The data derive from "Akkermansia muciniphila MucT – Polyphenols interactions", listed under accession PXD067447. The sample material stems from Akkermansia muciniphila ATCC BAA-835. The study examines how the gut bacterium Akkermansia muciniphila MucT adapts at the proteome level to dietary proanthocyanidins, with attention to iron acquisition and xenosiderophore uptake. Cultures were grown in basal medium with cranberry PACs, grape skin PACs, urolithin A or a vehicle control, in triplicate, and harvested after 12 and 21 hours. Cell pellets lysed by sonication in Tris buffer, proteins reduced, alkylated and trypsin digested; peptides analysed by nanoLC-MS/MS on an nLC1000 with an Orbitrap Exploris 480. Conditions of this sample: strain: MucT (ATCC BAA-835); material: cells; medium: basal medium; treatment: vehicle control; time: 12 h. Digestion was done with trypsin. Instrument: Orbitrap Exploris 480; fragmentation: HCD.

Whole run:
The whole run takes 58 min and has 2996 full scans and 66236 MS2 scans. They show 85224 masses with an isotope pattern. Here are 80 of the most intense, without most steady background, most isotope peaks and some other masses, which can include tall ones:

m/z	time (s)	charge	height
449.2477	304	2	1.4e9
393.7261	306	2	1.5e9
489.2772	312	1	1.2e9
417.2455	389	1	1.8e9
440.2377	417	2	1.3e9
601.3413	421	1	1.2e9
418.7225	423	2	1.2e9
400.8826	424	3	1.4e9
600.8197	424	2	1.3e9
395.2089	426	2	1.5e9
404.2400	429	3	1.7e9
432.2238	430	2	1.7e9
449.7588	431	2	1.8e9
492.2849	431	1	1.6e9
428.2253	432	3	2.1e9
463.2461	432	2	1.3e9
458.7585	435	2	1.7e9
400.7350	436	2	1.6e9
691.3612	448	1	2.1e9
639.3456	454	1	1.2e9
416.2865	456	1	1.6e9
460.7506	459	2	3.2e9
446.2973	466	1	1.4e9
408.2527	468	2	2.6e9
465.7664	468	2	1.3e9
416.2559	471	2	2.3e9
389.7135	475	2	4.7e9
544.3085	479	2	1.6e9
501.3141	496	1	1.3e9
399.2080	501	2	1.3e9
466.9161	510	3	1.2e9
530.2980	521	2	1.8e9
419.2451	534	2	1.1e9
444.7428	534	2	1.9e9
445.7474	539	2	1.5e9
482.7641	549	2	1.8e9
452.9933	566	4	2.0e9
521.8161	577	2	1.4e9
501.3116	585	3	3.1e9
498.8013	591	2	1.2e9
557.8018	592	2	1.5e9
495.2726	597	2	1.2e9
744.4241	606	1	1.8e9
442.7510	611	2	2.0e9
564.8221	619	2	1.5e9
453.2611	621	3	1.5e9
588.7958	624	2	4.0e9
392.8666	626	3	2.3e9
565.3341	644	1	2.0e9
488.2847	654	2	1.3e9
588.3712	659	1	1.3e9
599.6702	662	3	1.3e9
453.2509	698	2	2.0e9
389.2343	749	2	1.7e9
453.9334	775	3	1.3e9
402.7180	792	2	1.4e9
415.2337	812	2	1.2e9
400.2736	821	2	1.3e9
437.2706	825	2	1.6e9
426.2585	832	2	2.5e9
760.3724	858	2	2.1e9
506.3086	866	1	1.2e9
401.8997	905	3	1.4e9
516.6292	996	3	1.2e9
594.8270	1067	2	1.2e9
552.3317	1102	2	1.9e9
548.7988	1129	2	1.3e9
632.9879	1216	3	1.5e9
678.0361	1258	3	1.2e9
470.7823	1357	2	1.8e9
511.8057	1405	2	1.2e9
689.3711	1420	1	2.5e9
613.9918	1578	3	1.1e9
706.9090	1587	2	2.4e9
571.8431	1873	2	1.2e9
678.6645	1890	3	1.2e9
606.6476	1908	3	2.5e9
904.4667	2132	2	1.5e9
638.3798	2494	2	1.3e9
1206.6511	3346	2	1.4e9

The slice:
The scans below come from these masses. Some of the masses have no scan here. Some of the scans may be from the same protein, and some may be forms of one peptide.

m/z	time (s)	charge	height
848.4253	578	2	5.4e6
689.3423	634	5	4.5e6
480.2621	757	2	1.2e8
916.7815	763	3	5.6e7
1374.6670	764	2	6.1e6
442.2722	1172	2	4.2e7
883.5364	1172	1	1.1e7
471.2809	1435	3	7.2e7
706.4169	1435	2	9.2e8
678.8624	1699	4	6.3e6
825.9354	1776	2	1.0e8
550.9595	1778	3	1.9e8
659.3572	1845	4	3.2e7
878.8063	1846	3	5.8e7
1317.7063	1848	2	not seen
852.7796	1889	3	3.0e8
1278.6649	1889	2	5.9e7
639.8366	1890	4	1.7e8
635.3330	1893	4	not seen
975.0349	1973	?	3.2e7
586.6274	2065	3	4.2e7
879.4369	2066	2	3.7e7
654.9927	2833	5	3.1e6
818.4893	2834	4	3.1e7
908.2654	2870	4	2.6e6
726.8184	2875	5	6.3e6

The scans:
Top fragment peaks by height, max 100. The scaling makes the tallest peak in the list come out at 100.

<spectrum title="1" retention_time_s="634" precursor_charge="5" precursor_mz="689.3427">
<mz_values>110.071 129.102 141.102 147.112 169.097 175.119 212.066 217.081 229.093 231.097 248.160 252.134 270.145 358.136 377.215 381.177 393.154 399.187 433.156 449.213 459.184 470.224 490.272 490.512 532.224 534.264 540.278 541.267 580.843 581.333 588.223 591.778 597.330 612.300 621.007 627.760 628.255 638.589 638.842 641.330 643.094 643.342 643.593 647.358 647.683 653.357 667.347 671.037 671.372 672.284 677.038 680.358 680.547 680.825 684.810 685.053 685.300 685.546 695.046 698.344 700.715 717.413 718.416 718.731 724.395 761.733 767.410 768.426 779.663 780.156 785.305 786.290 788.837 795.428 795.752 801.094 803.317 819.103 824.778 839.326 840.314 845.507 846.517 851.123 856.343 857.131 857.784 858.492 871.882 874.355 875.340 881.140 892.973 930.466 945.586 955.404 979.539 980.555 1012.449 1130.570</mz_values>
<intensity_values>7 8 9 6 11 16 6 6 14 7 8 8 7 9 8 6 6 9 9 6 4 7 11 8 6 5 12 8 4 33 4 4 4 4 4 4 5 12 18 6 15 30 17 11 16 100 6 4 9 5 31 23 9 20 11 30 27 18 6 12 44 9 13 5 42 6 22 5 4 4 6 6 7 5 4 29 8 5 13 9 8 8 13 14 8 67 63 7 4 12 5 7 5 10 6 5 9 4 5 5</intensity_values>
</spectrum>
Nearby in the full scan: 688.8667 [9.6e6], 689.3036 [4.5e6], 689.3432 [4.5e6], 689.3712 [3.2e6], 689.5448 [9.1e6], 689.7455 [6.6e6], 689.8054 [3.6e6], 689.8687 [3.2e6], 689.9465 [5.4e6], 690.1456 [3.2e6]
Peak labels: 175.119 = y1 | 597.330 = y17³⁺ | 621.007 = y18³⁺ | 979.539 = y19²⁺ | 653.357 = y19³⁺ | 677.038 = y20³⁺ | 700.715 = y21³⁺ | 724.395 = y22³⁺ | 767.410 = y23³⁺ | 801.094 = y24³⁺ | 824.778 = y25³⁺ | 857.131 = y26³⁺ | 229.093 = b2 | 358.136 = b3 | 459.184 = b4 | 588.223 = b5 | 803.317 = b7 | 874.355 = b8 | 212.066 = b2-NH3 | 785.305 = b7-H2O | 786.290 = b7-NH3 | 856.343 = b8-H2O | 252.134 = int. TAP-H2O | 270.145 = int. TAP | 399.187 = int. PATE | 470.224 = int. PATEA | 541.267 = int. PATEAA
Assignment: NNETENTAPATEAAAPAQAQQPATGGRGPRGPRR 90%
From: Small ribosomal subunit protein uS5 (rpsE, A0A2N8I790)
Likely interfering peptide: TDTDVKSTPLATK/2 at m/z 688.87, with 147.112 = y1 | 217.081 = b2 | 248.160 = y2 | 433.156 = b4 | 532.224 = b5 | 717.413 = y7 | 845.507 = y8

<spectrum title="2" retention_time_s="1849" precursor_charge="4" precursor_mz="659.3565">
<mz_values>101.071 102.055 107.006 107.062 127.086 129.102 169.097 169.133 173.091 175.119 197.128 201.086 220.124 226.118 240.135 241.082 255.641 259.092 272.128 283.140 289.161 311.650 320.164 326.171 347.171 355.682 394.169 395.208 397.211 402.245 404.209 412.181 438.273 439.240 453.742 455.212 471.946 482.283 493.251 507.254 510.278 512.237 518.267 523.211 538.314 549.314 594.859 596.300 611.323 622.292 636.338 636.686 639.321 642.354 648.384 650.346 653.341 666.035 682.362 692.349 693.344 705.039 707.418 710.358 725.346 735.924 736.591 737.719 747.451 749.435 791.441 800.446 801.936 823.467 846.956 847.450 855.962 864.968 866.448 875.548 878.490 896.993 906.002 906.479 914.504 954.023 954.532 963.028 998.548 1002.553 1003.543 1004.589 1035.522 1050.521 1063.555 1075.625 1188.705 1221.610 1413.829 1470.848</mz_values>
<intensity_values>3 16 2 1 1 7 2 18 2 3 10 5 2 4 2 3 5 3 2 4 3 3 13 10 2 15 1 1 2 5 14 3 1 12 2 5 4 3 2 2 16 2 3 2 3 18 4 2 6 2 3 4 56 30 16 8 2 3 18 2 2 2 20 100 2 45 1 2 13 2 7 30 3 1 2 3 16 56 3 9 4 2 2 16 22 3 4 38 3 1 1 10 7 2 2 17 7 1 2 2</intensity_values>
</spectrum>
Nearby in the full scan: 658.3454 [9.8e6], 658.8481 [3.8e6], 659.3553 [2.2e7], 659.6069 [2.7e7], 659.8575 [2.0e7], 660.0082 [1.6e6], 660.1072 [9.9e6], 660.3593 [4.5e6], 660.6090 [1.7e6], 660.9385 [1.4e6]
Peak labels: 175.119 = y1 | 289.161 = y2 | 402.245 = y3 | 549.314 = y4 | 648.384 = y5 | 747.451 = y6 | 875.548 = y7 | 438.273 = y7²⁺ | 1004.589 = y8 | 1075.625 = y9 | 538.314 = y9²⁺ | 1188.705 = y10 | 594.859 = y10²⁺ | 1413.829 = y12 | 707.418 = y12²⁺ | 471.946 = y12³⁺ | 1470.848 = y13 | 735.924 = y13²⁺ | 800.446 = y14²⁺ | 864.968 = y15²⁺ | 914.504 = y16²⁺ | 963.028 = y17²⁺ | 642.354 = y17³⁺ | 998.548 = y18²⁺ | 666.035 = y18³⁺ | 439.240 = b4 | 220.124 = b4²⁺ | 510.278 = b5 | 255.641 = b5²⁺ | 639.321 = b6 | 320.164 = b6²⁺ | 710.358 = b7 | 355.682 = b7²⁺ | 404.209 = b8²⁺ | 906.479 = b9 | 453.742 = b9²⁺ | 1035.522 = b10 | 518.267 = b10²⁺ | 791.441 = y14-H2O²⁺ | 855.962 = y15-H2O²⁺ | 954.023 = y17-H2O²⁺ | 493.251 = b5-NH3 | 622.292 = b6-NH3 | 311.650 = b6-NH3²⁺ | 692.349 = b7-H2O | 347.171 = b7-NH3²⁺ | 395.208 = b8-H2O²⁺ | 482.283 = a5 | 611.323 = a6 | 682.362 = a7 | 878.490 = a9 | 169.097 = int. AP | 169.133 = int. PV-CO | 173.091 = int. AE-CO | 197.128 = int. PV | 201.086 = int. AE | 226.118 = int. PQ | 241.082 = int. EE-H2O | 259.092 = int. EE | 283.140 = int. GPQ | 326.171 = int. PVE | 397.211 = int. EAPV | 412.181 = int. EGPQ | 455.212 = int. PVEE | 512.237 = int. PVEEG | 101.071 = imm(Q) | 102.055 = imm(E) | 954.532 = y17-H2O²⁺ M+1
Assignment: RGPQAEAPVEEGPQLAEKVVFINR 99%
From: Small ribosomal subunit protein uS5 (rpsE, A0A2N8I790)

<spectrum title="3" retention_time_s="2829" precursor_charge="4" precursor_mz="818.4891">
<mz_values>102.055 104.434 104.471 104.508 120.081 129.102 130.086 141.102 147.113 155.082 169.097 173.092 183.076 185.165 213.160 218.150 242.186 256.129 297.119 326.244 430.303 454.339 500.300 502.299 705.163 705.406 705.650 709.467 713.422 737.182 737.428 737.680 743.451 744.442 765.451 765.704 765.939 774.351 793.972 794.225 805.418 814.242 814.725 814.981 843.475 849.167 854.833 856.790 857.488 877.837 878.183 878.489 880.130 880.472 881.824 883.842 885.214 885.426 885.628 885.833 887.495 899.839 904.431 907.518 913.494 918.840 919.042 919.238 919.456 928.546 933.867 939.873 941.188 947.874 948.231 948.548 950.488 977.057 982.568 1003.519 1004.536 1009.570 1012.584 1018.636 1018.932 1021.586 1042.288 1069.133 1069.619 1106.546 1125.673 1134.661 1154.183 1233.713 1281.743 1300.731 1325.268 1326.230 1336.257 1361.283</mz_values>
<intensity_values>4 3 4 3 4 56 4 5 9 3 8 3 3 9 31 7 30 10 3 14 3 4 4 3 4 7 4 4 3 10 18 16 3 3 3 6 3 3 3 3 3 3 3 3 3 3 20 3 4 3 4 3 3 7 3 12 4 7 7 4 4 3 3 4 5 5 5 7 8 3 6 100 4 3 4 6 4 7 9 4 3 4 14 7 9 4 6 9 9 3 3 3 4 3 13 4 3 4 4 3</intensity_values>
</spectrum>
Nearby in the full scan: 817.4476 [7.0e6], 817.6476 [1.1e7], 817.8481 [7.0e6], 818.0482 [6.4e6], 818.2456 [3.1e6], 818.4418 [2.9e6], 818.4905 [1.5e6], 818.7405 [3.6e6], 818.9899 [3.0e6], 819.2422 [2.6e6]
Peak labels: 147.113 = y1 | 218.150 = y2 | 430.303 = y4 | 928.546 = y9 | 500.300 = y10²⁺ | 948.548 = y18²⁺ | 977.057 = y19²⁺ | 1012.584 = y20²⁺ | 1069.133 = y21²⁺ | 1125.673 = y22²⁺ | 1154.183 = y23²⁺ | 1281.743 = y26²⁺ | 854.833 = y26³⁺ | 1325.268 = y27²⁺ | 883.842 = y27³⁺ | 907.518 = y28³⁺ | 939.873 = y29³⁺ | 982.568 = y30³⁺ | 737.182 = y30⁴⁺ | 765.451 = y31⁴⁺ | 213.160 = b2 | 326.244 = b3 | 454.339 = b4 | 709.467 = b7 | 1021.586 = b11 | 947.874 = b29³⁺ | 1042.288 = b32³⁺ | 129.102 = y1-H2O | 130.086 = y1-NH3 | 502.299 = b11-H2O²⁺ | 185.165 = a2 | 814.242 = parent-NH3⁴⁺ | 141.102 = int. PA-CO | 155.082 = int. PG | 169.097 = int. PA | 242.186 = int. LK | 256.129 = int. PAS | 102.055 = imm(E) | 737.428 = y30⁴⁺ M+1 | 737.680 = y30⁴⁺ M+2 | 765.704 = y31⁴⁺ M+1
Assignment: VLLKPASPGTGLIAGNTIRAVLEAAGVRDIVAK 99%
From: Small ribosomal subunit protein uS5 (rpsE, A0A2N8I790)

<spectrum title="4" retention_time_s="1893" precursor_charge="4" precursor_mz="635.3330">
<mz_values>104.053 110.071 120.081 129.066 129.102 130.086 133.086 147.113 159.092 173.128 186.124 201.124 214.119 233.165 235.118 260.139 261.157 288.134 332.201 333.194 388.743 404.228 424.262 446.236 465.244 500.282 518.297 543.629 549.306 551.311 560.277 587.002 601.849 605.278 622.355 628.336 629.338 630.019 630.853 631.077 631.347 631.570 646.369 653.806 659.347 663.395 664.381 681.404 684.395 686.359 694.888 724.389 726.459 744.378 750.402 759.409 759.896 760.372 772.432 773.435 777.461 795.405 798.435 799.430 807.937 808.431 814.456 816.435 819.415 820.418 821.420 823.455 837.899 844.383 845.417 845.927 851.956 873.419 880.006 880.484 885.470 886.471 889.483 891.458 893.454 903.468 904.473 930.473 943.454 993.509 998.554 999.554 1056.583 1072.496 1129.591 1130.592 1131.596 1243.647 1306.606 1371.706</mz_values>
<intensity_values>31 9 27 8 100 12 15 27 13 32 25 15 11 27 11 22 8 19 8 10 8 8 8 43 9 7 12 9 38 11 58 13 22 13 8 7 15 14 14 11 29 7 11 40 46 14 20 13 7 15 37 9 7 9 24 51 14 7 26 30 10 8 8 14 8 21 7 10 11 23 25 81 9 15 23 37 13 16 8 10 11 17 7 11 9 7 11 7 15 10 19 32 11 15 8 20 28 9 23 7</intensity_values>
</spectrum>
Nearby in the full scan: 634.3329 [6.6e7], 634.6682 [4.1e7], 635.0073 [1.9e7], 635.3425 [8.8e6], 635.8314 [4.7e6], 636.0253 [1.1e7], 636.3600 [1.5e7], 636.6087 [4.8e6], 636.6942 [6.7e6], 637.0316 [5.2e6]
Peak labels: 147.113 = y1 | 261.157 = y3 | 465.244 = y5 | 844.383 = y8 | 943.454 = y9 | 1072.496 = y10 | 605.278 = y11²⁺ | 1306.606 = y12 | 653.806 = y12²⁺ | 681.404 = b6 | 798.435 = b15²⁺ | 129.102 = y1-H2O | 130.086 = y1-NH3 | 186.124 = y2-H2O | 663.395 = b6-H2O | 664.381 = b6-NH3 | 332.201 = b6-H2O²⁺ | 777.461 = b7-NH3 | 388.743 = b7-H2O²⁺ | 424.262 = b8-H2O²⁺ | 551.311 = b11-H2O²⁺ | 631.077 = parent-NH3⁴⁺ | 110.071 = imm(H) | 120.081 = imm(F)
Assignment: QLRPVSIANGT[Dehydrated]IPHEVYSEFGGGK 20% / QLRPVS[Dehydrated]IANGTIPHEVYSEFGGGK 15%
The doubt is over which residue is modified.
From: Small ribosomal subunit protein uS5 (rpsE, A0A2N8I790), if the peptide is right

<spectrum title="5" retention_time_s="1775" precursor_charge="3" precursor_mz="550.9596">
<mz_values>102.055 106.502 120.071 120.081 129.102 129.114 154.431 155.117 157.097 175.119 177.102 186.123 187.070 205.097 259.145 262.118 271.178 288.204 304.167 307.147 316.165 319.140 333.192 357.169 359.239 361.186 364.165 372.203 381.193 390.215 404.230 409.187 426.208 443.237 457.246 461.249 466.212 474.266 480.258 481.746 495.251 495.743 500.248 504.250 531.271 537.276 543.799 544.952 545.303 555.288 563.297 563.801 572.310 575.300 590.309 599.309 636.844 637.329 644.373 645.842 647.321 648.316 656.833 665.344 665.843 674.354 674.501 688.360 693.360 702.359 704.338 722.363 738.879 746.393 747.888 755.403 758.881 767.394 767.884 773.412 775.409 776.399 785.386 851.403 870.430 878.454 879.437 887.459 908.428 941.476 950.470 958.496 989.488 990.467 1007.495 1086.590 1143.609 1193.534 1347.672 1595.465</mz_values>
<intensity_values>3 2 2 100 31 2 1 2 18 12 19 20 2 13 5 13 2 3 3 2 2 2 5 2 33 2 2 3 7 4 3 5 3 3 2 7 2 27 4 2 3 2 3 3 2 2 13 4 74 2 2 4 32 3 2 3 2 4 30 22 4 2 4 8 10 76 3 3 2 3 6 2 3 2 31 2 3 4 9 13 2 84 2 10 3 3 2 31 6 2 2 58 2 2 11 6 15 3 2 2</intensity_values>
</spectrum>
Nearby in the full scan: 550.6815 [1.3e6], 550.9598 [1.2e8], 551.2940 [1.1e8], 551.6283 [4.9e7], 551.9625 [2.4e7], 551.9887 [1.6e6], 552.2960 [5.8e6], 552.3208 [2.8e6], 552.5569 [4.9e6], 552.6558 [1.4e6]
Peak labels: 175.119 = y1 | 288.204 = y2 | 359.239 = y3 | 474.266 = y4 | 545.303 = y5 | 644.373 = y6 | 773.412 = y7 | 887.459 = y8 | 958.496 = y9 | 1086.590 = y10 | 543.799 = y10²⁺ | 1143.609 = y11 | 572.310 = y11²⁺ | 645.842 = y12²⁺ | 674.354 = y13²⁺ | 747.888 = y14²⁺ | 776.399 = y15²⁺ | 157.097 = b2 | 304.167 = b3 | 361.186 = b4 | 878.454 = b9 | 1007.495 = b10 | 504.250 = b10²⁺ | 738.879 = b15²⁺ | 271.178 = y2-NH3 | 755.403 = y7-H2O | 870.430 = y8-NH3 | 941.476 = y9-NH3 | 563.801 = y11-NH3²⁺ | 636.844 = y12-H2O²⁺ | 637.329 = y12-NH3²⁺ | 665.344 = y13-H2O²⁺ | 665.843 = y13-NH3²⁺ | 767.394 = y15-H2O²⁺ | 767.884 = y15-NH3²⁺ | 746.393 = b8-H2O | 989.488 = b10-H2O | 990.467 = b10-NH3 | 495.251 = b10-H2O²⁺ | 495.743 = b10-NH3²⁺ | 129.102 = a2 | 333.192 = a4 | 544.952 = parent-H2O³⁺ | 177.102 = int. GF-CO | 186.123 = int. GK | 187.070 = int. AD | 205.097 = int. GF | 262.118 = int. GFG | 390.215 = int. GFGK | 404.230 = int. FGKA | 409.187 = int. GFGF | 102.055 = imm(E) | 120.081 = imm(F) | 129.114 = imm(R)
Assignment: VGFGFGKANEVADAIR 99%
From: Small ribosomal subunit protein uS5 (rpsE, A0A2N8I790)

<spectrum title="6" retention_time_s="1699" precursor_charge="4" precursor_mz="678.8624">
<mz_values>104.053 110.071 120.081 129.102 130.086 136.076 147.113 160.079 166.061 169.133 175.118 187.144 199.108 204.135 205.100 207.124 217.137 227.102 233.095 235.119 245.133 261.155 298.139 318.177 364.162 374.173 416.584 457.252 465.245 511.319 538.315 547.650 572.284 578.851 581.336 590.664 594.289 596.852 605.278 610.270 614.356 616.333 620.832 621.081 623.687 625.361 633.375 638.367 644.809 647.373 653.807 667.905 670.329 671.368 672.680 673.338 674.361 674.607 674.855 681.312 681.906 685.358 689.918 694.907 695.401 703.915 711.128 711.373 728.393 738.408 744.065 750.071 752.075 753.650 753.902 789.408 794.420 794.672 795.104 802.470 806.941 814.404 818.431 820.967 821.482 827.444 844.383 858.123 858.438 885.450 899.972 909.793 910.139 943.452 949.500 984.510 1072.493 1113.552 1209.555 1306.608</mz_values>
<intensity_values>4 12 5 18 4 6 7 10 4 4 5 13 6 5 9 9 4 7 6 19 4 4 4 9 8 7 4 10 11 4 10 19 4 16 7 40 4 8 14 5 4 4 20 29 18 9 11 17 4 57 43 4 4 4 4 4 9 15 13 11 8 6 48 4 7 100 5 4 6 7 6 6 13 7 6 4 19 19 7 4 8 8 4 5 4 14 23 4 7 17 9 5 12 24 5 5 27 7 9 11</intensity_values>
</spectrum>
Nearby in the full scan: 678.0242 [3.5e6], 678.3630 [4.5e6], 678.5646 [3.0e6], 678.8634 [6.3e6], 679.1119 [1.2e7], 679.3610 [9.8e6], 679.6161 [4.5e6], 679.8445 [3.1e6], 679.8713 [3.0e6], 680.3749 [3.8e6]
Peak labels: 147.113 = y1 | 204.135 = y2 | 261.155 = y3 | 318.177 = y4 | 465.245 = y5 | 594.289 = y6 | 844.383 = y8 | 943.452 = y9 | 1072.493 = y10 | 1209.555 = y11 | 605.278 = y11²⁺ | 1306.608 = y12 | 653.807 = y12²⁺ | 511.319 = b9²⁺ | 596.852 = b11²⁺ | 647.373 = b12²⁺ | 703.915 = b13²⁺ | 820.967 = b15²⁺ | 547.650 = b15³⁺ | 590.664 = b16³⁺ | 623.687 = b17³⁺ | 750.071 = b20³⁺ | 129.102 = y1-H2O | 130.086 = y1-NH3 | 638.367 = b12-H2O²⁺ | 694.907 = b13-H2O²⁺ | 695.401 = b13-NH3²⁺ | 674.361 = parent-H2O⁴⁺ | 674.607 = parent-NH3⁴⁺ | 207.124 = int. PH-CO | 235.119 = int. PH | 364.162 = int. PHE | 110.071 = imm(H) | 120.081 = imm(F) | 136.076 = imm(Y) | 674.855 = parent-NH3⁴⁺ M+1
Assignment: RQLRPVSIANGTIPHEVYSEFGGGK 99%
From: Small ribosomal subunit protein uS5 (rpsE, A0A2N8I790)

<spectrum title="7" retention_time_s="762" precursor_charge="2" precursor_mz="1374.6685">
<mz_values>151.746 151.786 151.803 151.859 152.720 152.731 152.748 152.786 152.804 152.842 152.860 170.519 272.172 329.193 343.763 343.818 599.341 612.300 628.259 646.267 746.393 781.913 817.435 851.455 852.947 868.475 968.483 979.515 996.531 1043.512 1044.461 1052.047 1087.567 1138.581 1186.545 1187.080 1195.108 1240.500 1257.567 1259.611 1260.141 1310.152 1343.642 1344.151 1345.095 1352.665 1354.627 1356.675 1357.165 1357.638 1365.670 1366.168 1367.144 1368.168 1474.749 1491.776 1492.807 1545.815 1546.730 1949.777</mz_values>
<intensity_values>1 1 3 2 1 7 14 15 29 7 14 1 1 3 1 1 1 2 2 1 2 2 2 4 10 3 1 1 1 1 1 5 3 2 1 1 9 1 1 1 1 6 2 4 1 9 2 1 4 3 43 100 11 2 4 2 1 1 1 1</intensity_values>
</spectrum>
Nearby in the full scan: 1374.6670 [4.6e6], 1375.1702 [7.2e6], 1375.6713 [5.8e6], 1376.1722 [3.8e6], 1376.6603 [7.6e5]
Peak labels: 272.172 = y2 | 329.193 = y3 | 599.341 = y6 | 868.475 = y9 | 996.531 = y10 | 1491.776 = y15 | 746.393 = y15²⁺ | 781.913 = y16²⁺ | 817.435 = y17²⁺ | 852.947 = y18²⁺ | 1052.047 = y22²⁺ | 1087.567 = y23²⁺ | 1195.108 = y25²⁺ | 1259.611 = y26²⁺ | 1310.152 = y27²⁺ | 646.267 = b6 | 1044.461 = b10 | 1186.545 = b12 | 1257.567 = b13 | 1354.627 = b14 | 851.455 = y9-NH3 | 979.515 = y10-NH3 | 1474.749 = y15-NH3 | 1545.815 = y16-NH3 | 1043.512 = y22-NH3²⁺ | 628.259 = b6-H2O | 1365.670 = parent-H2O²⁺ | 1366.168 = parent-NH3²⁺
Assignment: ETENTAPATEAAAPAQAQQPATGGRGPR 99%
From: Small ribosomal subunit protein uS5 (rpsE, A0A2N8I790)

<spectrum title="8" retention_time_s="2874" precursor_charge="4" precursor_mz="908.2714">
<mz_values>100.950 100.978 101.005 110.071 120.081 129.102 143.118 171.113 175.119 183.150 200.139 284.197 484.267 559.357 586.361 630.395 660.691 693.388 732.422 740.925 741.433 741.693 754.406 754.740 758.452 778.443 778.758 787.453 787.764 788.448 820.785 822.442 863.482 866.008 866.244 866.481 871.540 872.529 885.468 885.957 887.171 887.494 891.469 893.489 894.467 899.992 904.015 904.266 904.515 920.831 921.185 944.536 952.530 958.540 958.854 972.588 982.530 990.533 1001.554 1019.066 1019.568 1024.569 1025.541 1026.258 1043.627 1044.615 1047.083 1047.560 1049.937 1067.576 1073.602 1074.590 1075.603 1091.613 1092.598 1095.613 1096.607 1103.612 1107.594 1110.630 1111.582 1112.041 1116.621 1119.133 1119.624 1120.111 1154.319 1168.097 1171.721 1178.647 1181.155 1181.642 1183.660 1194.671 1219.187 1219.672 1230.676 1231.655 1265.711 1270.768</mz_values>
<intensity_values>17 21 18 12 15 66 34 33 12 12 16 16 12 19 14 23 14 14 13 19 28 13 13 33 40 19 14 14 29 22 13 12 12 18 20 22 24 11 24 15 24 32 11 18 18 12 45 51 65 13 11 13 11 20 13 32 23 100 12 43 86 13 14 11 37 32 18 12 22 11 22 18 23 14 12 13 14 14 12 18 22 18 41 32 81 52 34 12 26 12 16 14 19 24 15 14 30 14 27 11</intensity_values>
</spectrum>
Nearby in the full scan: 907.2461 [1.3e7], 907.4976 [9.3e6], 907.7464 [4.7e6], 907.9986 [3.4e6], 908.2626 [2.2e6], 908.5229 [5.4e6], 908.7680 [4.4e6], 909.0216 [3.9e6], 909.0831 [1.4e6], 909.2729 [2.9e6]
Peak labels: 175.119 = y1 | 559.357 = y5 | 630.395 = y6 | 758.452 = y7 | 871.540 = y8 | 972.588 = y9 | 1043.627 = y10 | 1171.721 = y11 | 586.361 = y11²⁺ | 1270.768 = y12 | 1019.066 = y20²⁺ | 1075.603 = y21²⁺ | 1119.133 = y22²⁺ | 171.113 = b2 | 284.197 = b3 | 982.530 = b10 | 1095.613 = b11 | 1194.671 = b12 | 1265.711 = b13 | 740.925 = b15²⁺ | 754.406 = b23³⁺ | 1024.569 = b31³⁺ | 741.433 = y7-NH3 | 693.388 = b8-H2O | 732.422 = b15-NH3²⁺ | 143.118 = a2 | 904.015 = parent-NH3⁴⁺ | 110.071 = imm(H) | 754.740 = b23³⁺ M+1 | 904.266 = parent-NH3⁴⁺ M+1 | 904.515 = parent-NH3⁴⁺ M+2 | 1019.568 = y20²⁺ M+1 | 1096.607 = b11 M+1
Assignment: AVLEAAGVRDIVAKSLGSSNHANVVKATLQALASLR 99%
From: Small ribosomal subunit protein uS5 (rpsE, A0A2N8I790)

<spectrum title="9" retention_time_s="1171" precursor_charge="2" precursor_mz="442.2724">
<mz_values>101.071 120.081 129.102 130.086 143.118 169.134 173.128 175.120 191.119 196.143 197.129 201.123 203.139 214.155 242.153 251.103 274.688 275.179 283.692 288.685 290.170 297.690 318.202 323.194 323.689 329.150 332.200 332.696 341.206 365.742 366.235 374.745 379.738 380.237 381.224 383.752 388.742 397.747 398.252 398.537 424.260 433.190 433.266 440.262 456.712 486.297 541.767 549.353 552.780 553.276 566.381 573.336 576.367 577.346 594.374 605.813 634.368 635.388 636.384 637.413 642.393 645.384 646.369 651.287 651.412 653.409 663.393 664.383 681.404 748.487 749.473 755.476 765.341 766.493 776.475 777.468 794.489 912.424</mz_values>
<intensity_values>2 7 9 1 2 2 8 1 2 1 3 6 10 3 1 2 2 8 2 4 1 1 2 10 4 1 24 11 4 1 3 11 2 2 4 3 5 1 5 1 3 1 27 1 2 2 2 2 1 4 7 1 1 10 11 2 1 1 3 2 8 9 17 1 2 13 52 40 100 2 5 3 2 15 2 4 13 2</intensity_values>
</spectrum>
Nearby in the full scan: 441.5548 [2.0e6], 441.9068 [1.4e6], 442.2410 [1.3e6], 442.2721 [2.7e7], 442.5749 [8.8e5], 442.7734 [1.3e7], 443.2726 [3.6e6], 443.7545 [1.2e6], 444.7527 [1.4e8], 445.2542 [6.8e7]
Peak labels: 203.139 = y2 | 290.170 = y3 | 486.297 = y5 | 642.393 = y6 | 755.476 = y7 | 242.153 = b2 | 398.252 = b3 | 594.374 = b5 | 297.690 = b5²⁺ | 681.404 = b6 | 341.206 = b6²⁺ | 794.489 = b7 | 397.747 = b7²⁺ | 380.237 = b3-H2O | 381.224 = b3-NH3 | 576.367 = b5-H2O | 577.346 = b5-NH3 | 288.685 = b5-H2O²⁺ | 663.393 = b6-H2O | 664.383 = b6-NH3 | 332.200 = b6-H2O²⁺ | 332.696 = b6-NH3²⁺ | 776.475 = b7-H2O | 777.468 = b7-NH3 | 388.742 = b7-H2O²⁺ | 101.071 = a1 | 214.155 = a2 | 566.381 = a5 | 653.409 = a6 | 766.493 = a7 | 433.266 = parent-H2O²⁺ | 169.134 = int. PV-CO | 173.128 = int. SI-CO | 197.129 = int. PV | 201.123 = int. SI | 440.262 = int. RPVS
Assignment: QLRPVSIA 98%
From: Small ribosomal subunit protein uS5 (rpsE, A0A2N8I790)

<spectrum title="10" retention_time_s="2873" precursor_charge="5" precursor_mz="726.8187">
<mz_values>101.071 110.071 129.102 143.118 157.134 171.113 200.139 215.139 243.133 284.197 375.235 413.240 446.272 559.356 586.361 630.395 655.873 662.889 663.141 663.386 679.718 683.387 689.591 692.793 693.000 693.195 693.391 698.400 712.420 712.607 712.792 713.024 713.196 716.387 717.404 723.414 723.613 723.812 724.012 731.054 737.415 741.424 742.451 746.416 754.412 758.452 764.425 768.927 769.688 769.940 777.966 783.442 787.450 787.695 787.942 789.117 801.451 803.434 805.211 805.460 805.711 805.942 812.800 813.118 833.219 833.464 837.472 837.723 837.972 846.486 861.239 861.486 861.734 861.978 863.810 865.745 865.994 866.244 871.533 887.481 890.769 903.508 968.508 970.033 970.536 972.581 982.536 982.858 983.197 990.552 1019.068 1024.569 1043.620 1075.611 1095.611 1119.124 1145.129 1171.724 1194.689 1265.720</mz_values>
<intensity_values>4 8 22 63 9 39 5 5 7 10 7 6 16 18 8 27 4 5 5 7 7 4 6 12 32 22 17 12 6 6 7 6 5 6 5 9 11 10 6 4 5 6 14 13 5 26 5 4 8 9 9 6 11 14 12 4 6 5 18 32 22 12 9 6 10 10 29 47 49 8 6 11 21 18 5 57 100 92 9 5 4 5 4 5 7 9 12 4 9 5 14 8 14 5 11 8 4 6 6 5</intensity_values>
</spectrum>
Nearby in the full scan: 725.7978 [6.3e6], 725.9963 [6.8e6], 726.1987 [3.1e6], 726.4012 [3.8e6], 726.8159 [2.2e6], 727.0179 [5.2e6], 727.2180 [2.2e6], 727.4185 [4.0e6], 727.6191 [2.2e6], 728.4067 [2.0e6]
Same neutral mass as scan 8, in a different charge state and at about the same time. The peaks in common include scan 8's y8, y9, y10, y11, y11²⁺, y20²⁺, y21²⁺ and y22²⁺.
Peak labels: 375.235 = y3 | 446.272 = y4 | 559.356 = y5 | 630.395 = y6 | 758.452 = y7 | 871.533 = y8 | 972.581 = y9 | 1043.620 = y10 | 1171.724 = y11 | 586.361 = y11²⁺ | 742.451 = y14²⁺ | 777.966 = y15²⁺ | 846.486 = y16²⁺ | 903.508 = y17²⁺ | 990.552 = y19²⁺ | 1019.068 = y20²⁺ | 679.718 = y20³⁺ | 1075.611 = y21²⁺ | 717.404 = y21³⁺ | 1119.124 = y22²⁺ | 746.416 = y22³⁺ | 789.117 = y23³⁺ | 812.800 = y24³⁺ | 692.793 = y34⁵⁺ | 712.607 = y35⁵⁺ | 171.113 = b2 | 284.197 = b3 | 413.240 = b4 | 982.536 = b10 | 1095.611 = b11 | 1194.689 = b12 | 1265.720 = b13 | 970.033 = b20²⁺ | 716.387 = b22³⁺ | 754.412 = b23³⁺ | 1024.569 = b31³⁺ | 741.424 = y7-NH3 | 837.972 = y16-NH3²⁺ | 693.391 = b8-H2O | 143.118 = a2 | 723.414 = parent-NH3⁵⁺ | 101.071 = imm(Q) | 110.071 = imm(H) | 693.000 = y34⁵⁺ M+1 | 693.195 = y34⁵⁺ M+2 | 723.613 = parent-NH3⁵⁺ M+1 | 723.812 = parent-NH3⁵⁺ M+2 | 724.012 = parent-NH3⁵⁺ M+3 | 970.536 = b20²⁺ M+1
Assignment: AVLEAAGVRDIVAKSLGSSNHANVVKATLQALASLR 99%
From: Small ribosomal subunit protein uS5 (rpsE, A0A2N8I790)

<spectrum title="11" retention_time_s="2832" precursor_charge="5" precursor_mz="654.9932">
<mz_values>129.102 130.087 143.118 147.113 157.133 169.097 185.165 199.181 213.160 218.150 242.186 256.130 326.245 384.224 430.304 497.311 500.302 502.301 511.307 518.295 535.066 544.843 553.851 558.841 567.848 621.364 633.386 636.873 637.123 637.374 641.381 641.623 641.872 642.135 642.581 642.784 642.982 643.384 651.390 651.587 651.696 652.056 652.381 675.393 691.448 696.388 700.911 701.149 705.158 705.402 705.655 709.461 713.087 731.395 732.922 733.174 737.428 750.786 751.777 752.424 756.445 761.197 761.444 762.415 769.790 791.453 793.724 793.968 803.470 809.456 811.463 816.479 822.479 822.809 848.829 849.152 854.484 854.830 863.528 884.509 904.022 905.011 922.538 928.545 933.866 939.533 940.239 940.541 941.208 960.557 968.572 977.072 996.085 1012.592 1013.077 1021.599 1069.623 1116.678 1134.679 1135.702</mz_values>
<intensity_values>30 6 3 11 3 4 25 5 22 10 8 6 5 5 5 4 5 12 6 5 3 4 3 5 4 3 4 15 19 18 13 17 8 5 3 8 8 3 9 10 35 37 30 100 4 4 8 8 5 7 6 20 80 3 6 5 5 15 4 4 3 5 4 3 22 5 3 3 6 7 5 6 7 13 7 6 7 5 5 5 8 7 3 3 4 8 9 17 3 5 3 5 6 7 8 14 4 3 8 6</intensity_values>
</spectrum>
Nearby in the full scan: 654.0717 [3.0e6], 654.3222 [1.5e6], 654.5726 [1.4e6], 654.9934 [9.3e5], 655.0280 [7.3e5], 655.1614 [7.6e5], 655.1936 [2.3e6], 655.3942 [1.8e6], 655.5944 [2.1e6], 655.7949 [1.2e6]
Same neutral mass as scan 3, in a different charge state and at about the same time. The peaks in common include that scan's b11, y1, y2, y4, y10²⁺, y19²⁺, y20²⁺ and y26³⁺.
Peak labels: 147.113 = y1 | 218.150 = y2 | 430.304 = y4 | 500.302 = y10²⁺ | 621.364 = y12²⁺ | 977.072 = y19²⁺ | 1012.592 = y20²⁺ | 675.393 = y20³⁺ | 713.087 = y21³⁺ | 750.786 = y22³⁺ | 769.790 = y23³⁺ | 803.470 = y24³⁺ | 822.479 = y25³⁺ | 854.830 = y26³⁺ | 213.160 = b2 | 326.245 = b3 | 709.461 = b7 | 863.528 = b9 | 1021.599 = b11 | 511.307 = b11²⁺ | 1134.679 = b12 | 567.848 = b12²⁺ | 129.102 = y1-H2O | 130.087 = y1-NH3 | 691.448 = b7-H2O | 502.301 = b11-H2O²⁺ | 1116.678 = b12-H2O | 558.841 = b12-H2O²⁺ | 185.165 = a2 | 651.390 = parent-H2O⁵⁺ | 651.587 = parent-NH3⁵⁺ | 169.097 = int. PA | 242.186 = int. LK | 256.130 = int. PAS | 384.224 = int. KPAS | 822.809 = y25³⁺ M+1
Assignment: VLLKPASPGTGLIAGNTIRAVLEAAGVRDIVAK 99%
From: Small ribosomal subunit protein uS5 (rpsE, A0A2N8I790)

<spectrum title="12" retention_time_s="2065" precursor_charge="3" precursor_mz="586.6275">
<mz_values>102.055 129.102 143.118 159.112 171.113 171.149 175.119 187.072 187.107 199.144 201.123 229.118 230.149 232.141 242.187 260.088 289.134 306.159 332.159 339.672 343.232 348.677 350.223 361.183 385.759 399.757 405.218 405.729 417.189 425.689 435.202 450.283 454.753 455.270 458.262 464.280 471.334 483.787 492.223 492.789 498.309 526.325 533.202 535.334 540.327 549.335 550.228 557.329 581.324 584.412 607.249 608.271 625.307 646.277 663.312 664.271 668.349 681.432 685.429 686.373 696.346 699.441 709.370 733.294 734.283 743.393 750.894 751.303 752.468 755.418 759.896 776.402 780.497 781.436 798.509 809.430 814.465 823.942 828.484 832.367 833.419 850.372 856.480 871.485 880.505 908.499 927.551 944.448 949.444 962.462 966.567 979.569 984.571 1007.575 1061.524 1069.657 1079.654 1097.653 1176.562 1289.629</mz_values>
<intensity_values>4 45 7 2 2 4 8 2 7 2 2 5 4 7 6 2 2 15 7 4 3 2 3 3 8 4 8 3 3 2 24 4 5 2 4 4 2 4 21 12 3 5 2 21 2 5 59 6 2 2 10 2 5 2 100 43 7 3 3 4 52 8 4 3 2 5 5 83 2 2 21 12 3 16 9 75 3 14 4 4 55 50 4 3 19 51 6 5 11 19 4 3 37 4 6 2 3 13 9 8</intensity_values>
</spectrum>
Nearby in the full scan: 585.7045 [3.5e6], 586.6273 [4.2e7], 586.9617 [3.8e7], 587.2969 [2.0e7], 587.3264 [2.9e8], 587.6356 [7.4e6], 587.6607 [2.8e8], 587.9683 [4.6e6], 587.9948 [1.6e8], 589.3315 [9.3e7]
Peak labels: 175.119 = y1 | 232.141 = y2 | 361.183 = y3 | 492.223 = y4 | 607.249 = y5 | 664.271 = y6 | 751.303 = y7 | 850.372 = y8 | 425.689 = y8²⁺ | 949.444 = y9 | 625.307 = b5 | 696.346 = b6 | 348.677 = b6²⁺ | 809.430 = b7 | 405.218 = b7²⁺ | 908.499 = b8 | 454.753 = b8²⁺ | 1007.575 = b9 | 733.294 = y7-H2O | 734.283 = y7-NH3 | 832.367 = y8-H2O | 339.672 = b6-H2O²⁺ | 668.349 = a6 | 781.436 = a7 | 880.505 = a8 | 979.569 = a9 | 260.088 = int. SGD | 102.055 = imm(E)
Assignment: RFSFSALVVSGDMEGR 99%
From: Small ribosomal subunit protein uS5 (rpsE, A0A2N8I790)
Likely interfering peptide: LKTKLDVEGILDEMR/3 at m/z 587.33, with 242.187 = b2 | 306.159 = y2 | 343.232 = b3 | 435.202 = y3 | 550.228 = y4 | 584.412 = b5 | 663.312 = y5 | 699.441 = b6 | 776.402 = y6 | 798.509 = b7 | 833.419 = y7 | 927.551 = b8 | 962.462 = y8 | 984.571 = b9 | 1061.524 = y9 | 1097.653 = b10 | 1176.562 = y10

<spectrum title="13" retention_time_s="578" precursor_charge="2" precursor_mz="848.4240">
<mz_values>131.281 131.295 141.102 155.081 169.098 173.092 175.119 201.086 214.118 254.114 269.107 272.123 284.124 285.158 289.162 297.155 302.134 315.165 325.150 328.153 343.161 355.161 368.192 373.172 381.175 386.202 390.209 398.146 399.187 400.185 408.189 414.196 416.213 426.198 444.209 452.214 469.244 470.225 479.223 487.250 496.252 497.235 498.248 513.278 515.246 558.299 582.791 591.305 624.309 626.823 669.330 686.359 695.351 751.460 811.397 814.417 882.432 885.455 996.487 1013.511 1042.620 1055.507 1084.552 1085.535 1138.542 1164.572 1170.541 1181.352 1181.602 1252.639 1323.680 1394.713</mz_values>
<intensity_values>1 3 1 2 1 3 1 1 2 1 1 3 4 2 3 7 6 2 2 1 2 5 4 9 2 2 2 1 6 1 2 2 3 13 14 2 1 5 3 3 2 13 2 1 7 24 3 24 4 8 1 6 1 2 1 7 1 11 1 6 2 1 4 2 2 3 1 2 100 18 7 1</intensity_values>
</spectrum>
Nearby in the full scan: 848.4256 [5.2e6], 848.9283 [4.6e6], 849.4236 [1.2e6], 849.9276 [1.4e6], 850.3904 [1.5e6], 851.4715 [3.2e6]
Peak labels: 175.119 = y1 | 289.162 = y3 | 390.209 = y4 | 558.299 = y6 | 686.359 = y7 | 814.417 = y8 | 885.455 = y9 | 1013.511 = y10 | 1084.552 = y11 | 1181.602 = y12 | 591.305 = y12²⁺ | 1252.639 = y13 | 626.823 = y13²⁺ | 1323.680 = y14 | 1394.713 = y15 | 173.092 = b2 | 302.134 = b3 | 373.172 = b4 | 444.209 = b5 | 515.246 = b6 | 811.397 = b9 | 882.432 = b10 | 1138.542 = b12 | 669.330 = y7-NH3 | 996.487 = y10-NH3 | 1164.572 = y12-NH3 | 582.791 = y12-NH3²⁺ | 155.081 = b2-H2O | 284.124 = b3-H2O | 355.161 = b4-H2O | 426.198 = b5-H2O | 497.235 = b6-H2O | 416.213 = a5 | 487.250 = a6 | 141.102 = int. AP-CO | 169.098 = int. AP | 201.086 = int. EA | 214.118 = int. AAA | 254.114 = int. EAA-H2O | 272.123 = int. EAA | 297.155 = int. PAQ | 343.161 = int. EAAA | 368.192 = int. APAQ | 496.252 = int. PAQAQ | 624.309 = int. PAQAQQ
Assignment: ATEAAAPAQAQQPATGGR 99%
From: Small ribosomal subunit protein uS5 (rpsE, A0A2N8I790)

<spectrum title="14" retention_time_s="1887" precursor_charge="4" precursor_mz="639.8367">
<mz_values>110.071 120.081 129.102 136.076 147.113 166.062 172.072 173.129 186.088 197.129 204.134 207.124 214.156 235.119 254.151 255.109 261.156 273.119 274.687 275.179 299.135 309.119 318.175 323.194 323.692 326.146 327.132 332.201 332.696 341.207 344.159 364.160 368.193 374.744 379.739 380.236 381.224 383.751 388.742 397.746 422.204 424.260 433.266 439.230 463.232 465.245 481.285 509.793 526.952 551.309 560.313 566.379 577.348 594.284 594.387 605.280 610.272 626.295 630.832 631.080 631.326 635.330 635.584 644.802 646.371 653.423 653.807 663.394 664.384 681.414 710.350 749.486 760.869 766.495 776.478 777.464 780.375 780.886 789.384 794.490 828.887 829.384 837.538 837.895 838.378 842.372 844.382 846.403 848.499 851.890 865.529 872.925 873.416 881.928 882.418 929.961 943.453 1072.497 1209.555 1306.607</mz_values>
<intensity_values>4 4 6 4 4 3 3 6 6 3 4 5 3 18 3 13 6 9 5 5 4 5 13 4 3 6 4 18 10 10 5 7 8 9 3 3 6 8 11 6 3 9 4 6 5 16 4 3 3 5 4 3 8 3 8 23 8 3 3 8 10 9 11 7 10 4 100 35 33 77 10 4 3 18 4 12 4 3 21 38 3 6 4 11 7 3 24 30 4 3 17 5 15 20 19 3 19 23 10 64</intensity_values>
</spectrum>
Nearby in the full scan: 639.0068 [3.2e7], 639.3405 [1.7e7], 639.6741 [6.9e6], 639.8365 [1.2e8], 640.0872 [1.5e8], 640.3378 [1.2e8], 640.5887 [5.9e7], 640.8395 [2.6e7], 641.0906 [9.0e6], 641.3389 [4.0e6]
Against scan 6, this peptide measures about 156.10 Da lighter. Shared peaks include that scan's y6, y8, y9, y10, y11, y11²⁺, y12 and y12²⁺. Moved by the same mass, divided by the ion's charge: that scan's b9²⁺ to 433.266 (b8²⁺ here).
Peak labels: 147.113 = y1 | 204.134 = y2 | 261.156 = y3 | 318.175 = y4 | 465.245 = y5 | 594.284 = y6 | 844.382 = y8 | 943.453 = y9 | 1072.497 = y10 | 1209.555 = y11 | 605.280 = y11²⁺ | 1306.607 = y12 | 653.807 = y12²⁺ | 710.350 = y13²⁺ | 760.869 = y14²⁺ | 789.384 = y15²⁺ | 846.403 = y16²⁺ | 881.928 = y17²⁺ | 341.207 = b6²⁺ | 794.490 = b7 | 397.746 = b7²⁺ | 865.529 = b8 | 433.266 = b8²⁺ | 129.102 = y1-H2O | 644.802 = y12-H2O²⁺ | 780.375 = y15-H2O²⁺ | 837.895 = y16-NH3²⁺ | 872.925 = y17-H2O²⁺ | 873.416 = y17-NH3²⁺ | 929.961 = y18-NH3²⁺ | 380.236 = b3-H2O | 381.224 = b3-NH3 | 577.348 = b5-NH3 | 663.394 = b6-H2O | 664.384 = b6-NH3 | 332.201 = b6-H2O²⁺ | 332.696 = b6-NH3²⁺ | 776.478 = b7-H2O | 777.464 = b7-NH3 | 388.742 = b7-H2O²⁺ | 848.499 = b8-NH3 | 424.260 = b8-H2O²⁺ | 481.285 = b9-H2O²⁺ | 509.793 = b10-H2O²⁺ | 560.313 = b11-H2O²⁺ | 214.156 = a2 | 766.495 = a7 | 635.330 = parent-H2O⁴⁺ | 635.584 = parent-NH3⁴⁺ | 172.072 = int. NG | 186.088 = int. AN | 197.129 = int. PV | 207.124 = int. PH-CO | 235.119 = int. PH | 255.109 = int. NGT-H2O | 273.119 = int. NGT | 344.159 = int. ANGT | 364.160 = int. PHE | 463.232 = int. PHEV | 626.295 = int. PHEVY | 110.071 = imm(H) | 120.081 = imm(F) | 136.076 = imm(Y)
Assignment: QLRPVSIANGTIPHEVYSEFGGGK 99%
From: Small ribosomal subunit protein uS5 (rpsE, A0A2N8I790)

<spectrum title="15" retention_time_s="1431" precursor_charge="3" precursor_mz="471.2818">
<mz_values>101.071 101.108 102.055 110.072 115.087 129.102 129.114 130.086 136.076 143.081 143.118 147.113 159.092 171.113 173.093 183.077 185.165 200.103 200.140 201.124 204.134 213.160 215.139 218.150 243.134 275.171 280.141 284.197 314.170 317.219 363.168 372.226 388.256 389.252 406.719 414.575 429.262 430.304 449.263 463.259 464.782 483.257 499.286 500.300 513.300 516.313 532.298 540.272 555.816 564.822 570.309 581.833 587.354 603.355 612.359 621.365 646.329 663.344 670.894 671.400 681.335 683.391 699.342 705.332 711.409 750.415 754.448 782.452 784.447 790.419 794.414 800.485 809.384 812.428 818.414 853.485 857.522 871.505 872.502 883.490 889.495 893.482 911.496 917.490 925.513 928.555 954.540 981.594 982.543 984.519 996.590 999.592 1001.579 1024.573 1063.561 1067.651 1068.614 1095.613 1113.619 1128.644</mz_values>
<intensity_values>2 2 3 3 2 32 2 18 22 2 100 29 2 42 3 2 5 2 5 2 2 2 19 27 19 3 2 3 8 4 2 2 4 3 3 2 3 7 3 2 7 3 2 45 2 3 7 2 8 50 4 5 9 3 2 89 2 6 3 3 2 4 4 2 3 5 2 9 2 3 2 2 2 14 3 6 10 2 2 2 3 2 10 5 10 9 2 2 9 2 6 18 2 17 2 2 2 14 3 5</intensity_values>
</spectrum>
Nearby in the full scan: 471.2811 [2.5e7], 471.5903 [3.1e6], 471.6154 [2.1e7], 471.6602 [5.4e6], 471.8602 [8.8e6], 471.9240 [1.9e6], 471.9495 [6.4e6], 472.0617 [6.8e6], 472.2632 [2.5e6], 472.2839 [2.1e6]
Compared with scan 3, this peptide measures about 1859.10 Da lighter. Recurring here: scan 3's y1, y2, y4, y9 and y10²⁺.
Peak labels: 147.113 = y1 | 218.150 = y2 | 317.219 = y3 | 430.304 = y4 | 857.522 = y8 | 429.262 = y8²⁺ | 928.555 = y9 | 464.782 = y9²⁺ | 999.592 = y10 | 500.300 = y10²⁺ | 1128.644 = y11 | 564.822 = y11²⁺ | 621.365 = y12²⁺ | 414.575 = y12³⁺ | 670.894 = y13²⁺ | 171.113 = b2 | 284.197 = b3 | 711.409 = b8 | 982.543 = b10 | 1095.613 = b11 | 129.102 = y1-H2O | 130.086 = y1-NH3 | 200.140 = y2-H2O | 201.124 = y2-NH3 | 981.594 = y10-H2O | 555.816 = y11-H2O²⁺ | 612.359 = y12-H2O²⁺ | 483.257 = b10-NH3²⁺ | 143.118 = a2 | 954.540 = a10 | 115.087 = int. AA-CO | 143.081 = int. AA | 185.165 = int. VL-CO | 200.103 = int. AAG | 213.160 = int. VL | 215.139 = int. LE-CO | 243.134 = int. LE | 314.170 = int. LEA | 101.108 = imm(K) | 102.055 = imm(E) | 129.114 = imm(R) | 671.400 = y13²⁺ M+1
Assignment: AVLEAAGVRDIVAK 99%
From: Small ribosomal subunit protein uS5 (rpsE, A0A2N8I790)

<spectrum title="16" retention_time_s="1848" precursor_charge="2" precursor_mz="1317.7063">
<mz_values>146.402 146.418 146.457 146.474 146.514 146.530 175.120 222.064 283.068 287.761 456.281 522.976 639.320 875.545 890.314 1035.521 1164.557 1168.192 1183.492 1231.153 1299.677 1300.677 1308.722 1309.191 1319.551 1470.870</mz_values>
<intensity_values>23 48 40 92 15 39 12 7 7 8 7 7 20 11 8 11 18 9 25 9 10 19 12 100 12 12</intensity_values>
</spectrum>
Same neutral mass as scan 2, at another charge and at about the same time. The peaks in common include scan 2's b6, b10, y1, y7 and y13.
Peak labels: 175.120 = y1 | 875.545 = y7 | 1470.870 = y13 | 639.320 = b6 | 1035.521 = b10 | 1164.557 = b11 | 1231.153 = y23-NH3²⁺ | 1308.722 = parent-H2O²⁺ | 1309.191 = parent-NH3²⁺ | 456.281 = int. EKVV
Assignment: RGPQAEAPVEEGPQLAEKVVFINR 60%
From: Small ribosomal subunit protein uS5 (rpsE, A0A2N8I790), if the peptide is right

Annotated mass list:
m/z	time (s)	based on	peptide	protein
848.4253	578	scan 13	ATEAAAPAQAQQPATGGR	rpsE
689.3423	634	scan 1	NNETENTAPATEAAAPAQAQQPATGGRGPRGPRR	rpsE
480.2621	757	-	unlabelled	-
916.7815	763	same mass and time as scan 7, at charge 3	ETENTAPATEAAAPAQAQQPATGGRGPR	rpsE
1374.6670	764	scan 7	ETENTAPATEAAAPAQAQQPATGGRGPR	rpsE
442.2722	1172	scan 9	QLRPVSIA	rpsE
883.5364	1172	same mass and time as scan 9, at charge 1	QLRPVSIA	rpsE
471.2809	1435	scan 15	AVLEAAGVRDIVAK	rpsE
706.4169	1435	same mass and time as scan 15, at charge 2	AVLEAAGVRDIVAK	rpsE
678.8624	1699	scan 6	RQLRPVSIANGTIPHEVYSEFGGGK	rpsE
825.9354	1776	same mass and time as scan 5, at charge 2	VGFGFGKANEVADAIR	rpsE
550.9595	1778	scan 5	VGFGFGKANEVADAIR	rpsE
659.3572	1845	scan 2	RGPQAEAPVEEGPQLAEKVVFINR	rpsE
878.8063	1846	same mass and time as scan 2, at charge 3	RGPQAEAPVEEGPQLAEKVVFINR	rpsE
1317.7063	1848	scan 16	RGPQAEAPVEEGPQLAEKVVFINR (uncertain)	rpsE, if the peptide is right
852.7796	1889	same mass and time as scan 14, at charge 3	QLRPVSIANGTIPHEVYSEFGGGK	rpsE
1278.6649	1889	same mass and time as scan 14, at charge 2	QLRPVSIANGTIPHEVYSEFGGGK	rpsE
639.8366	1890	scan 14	QLRPVSIANGTIPHEVYSEFGGGK	rpsE
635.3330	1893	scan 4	QLRPVSIANGT[Dehydrated]IPHEVYSEFGGGK (only a guess)	rpsE, if the peptide is right
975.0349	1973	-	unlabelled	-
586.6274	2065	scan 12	RFSFSALVVSGDMEGR	rpsE
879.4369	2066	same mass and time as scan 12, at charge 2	RFSFSALVVSGDMEGR	rpsE
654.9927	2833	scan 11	VLLKPASPGTGLIAGNTIRAVLEAAGVRDIVAK	rpsE
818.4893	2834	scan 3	VLLKPASPGTGLIAGNTIRAVLEAAGVRDIVAK	rpsE
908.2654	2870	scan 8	AVLEAAGVRDIVAKSLGSSNHANVVKATLQALASLR	rpsE
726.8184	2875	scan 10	AVLEAAGVRDIVAKSLGSSNHANVVKATLQALASLR	rpsE

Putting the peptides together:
- Scans 1, 2, 3, 5, 6, 7, 8, 9, 10, 11, 12, 13, 14 and 15: 12 peptides of Small ribosomal subunit protein uS5 (rpsE, A0A2N8I790). These scans cover residues 2-35, 52-75, 85-116 and 124-203 of its 220 residues. Scans 4 and 16 may belong here too.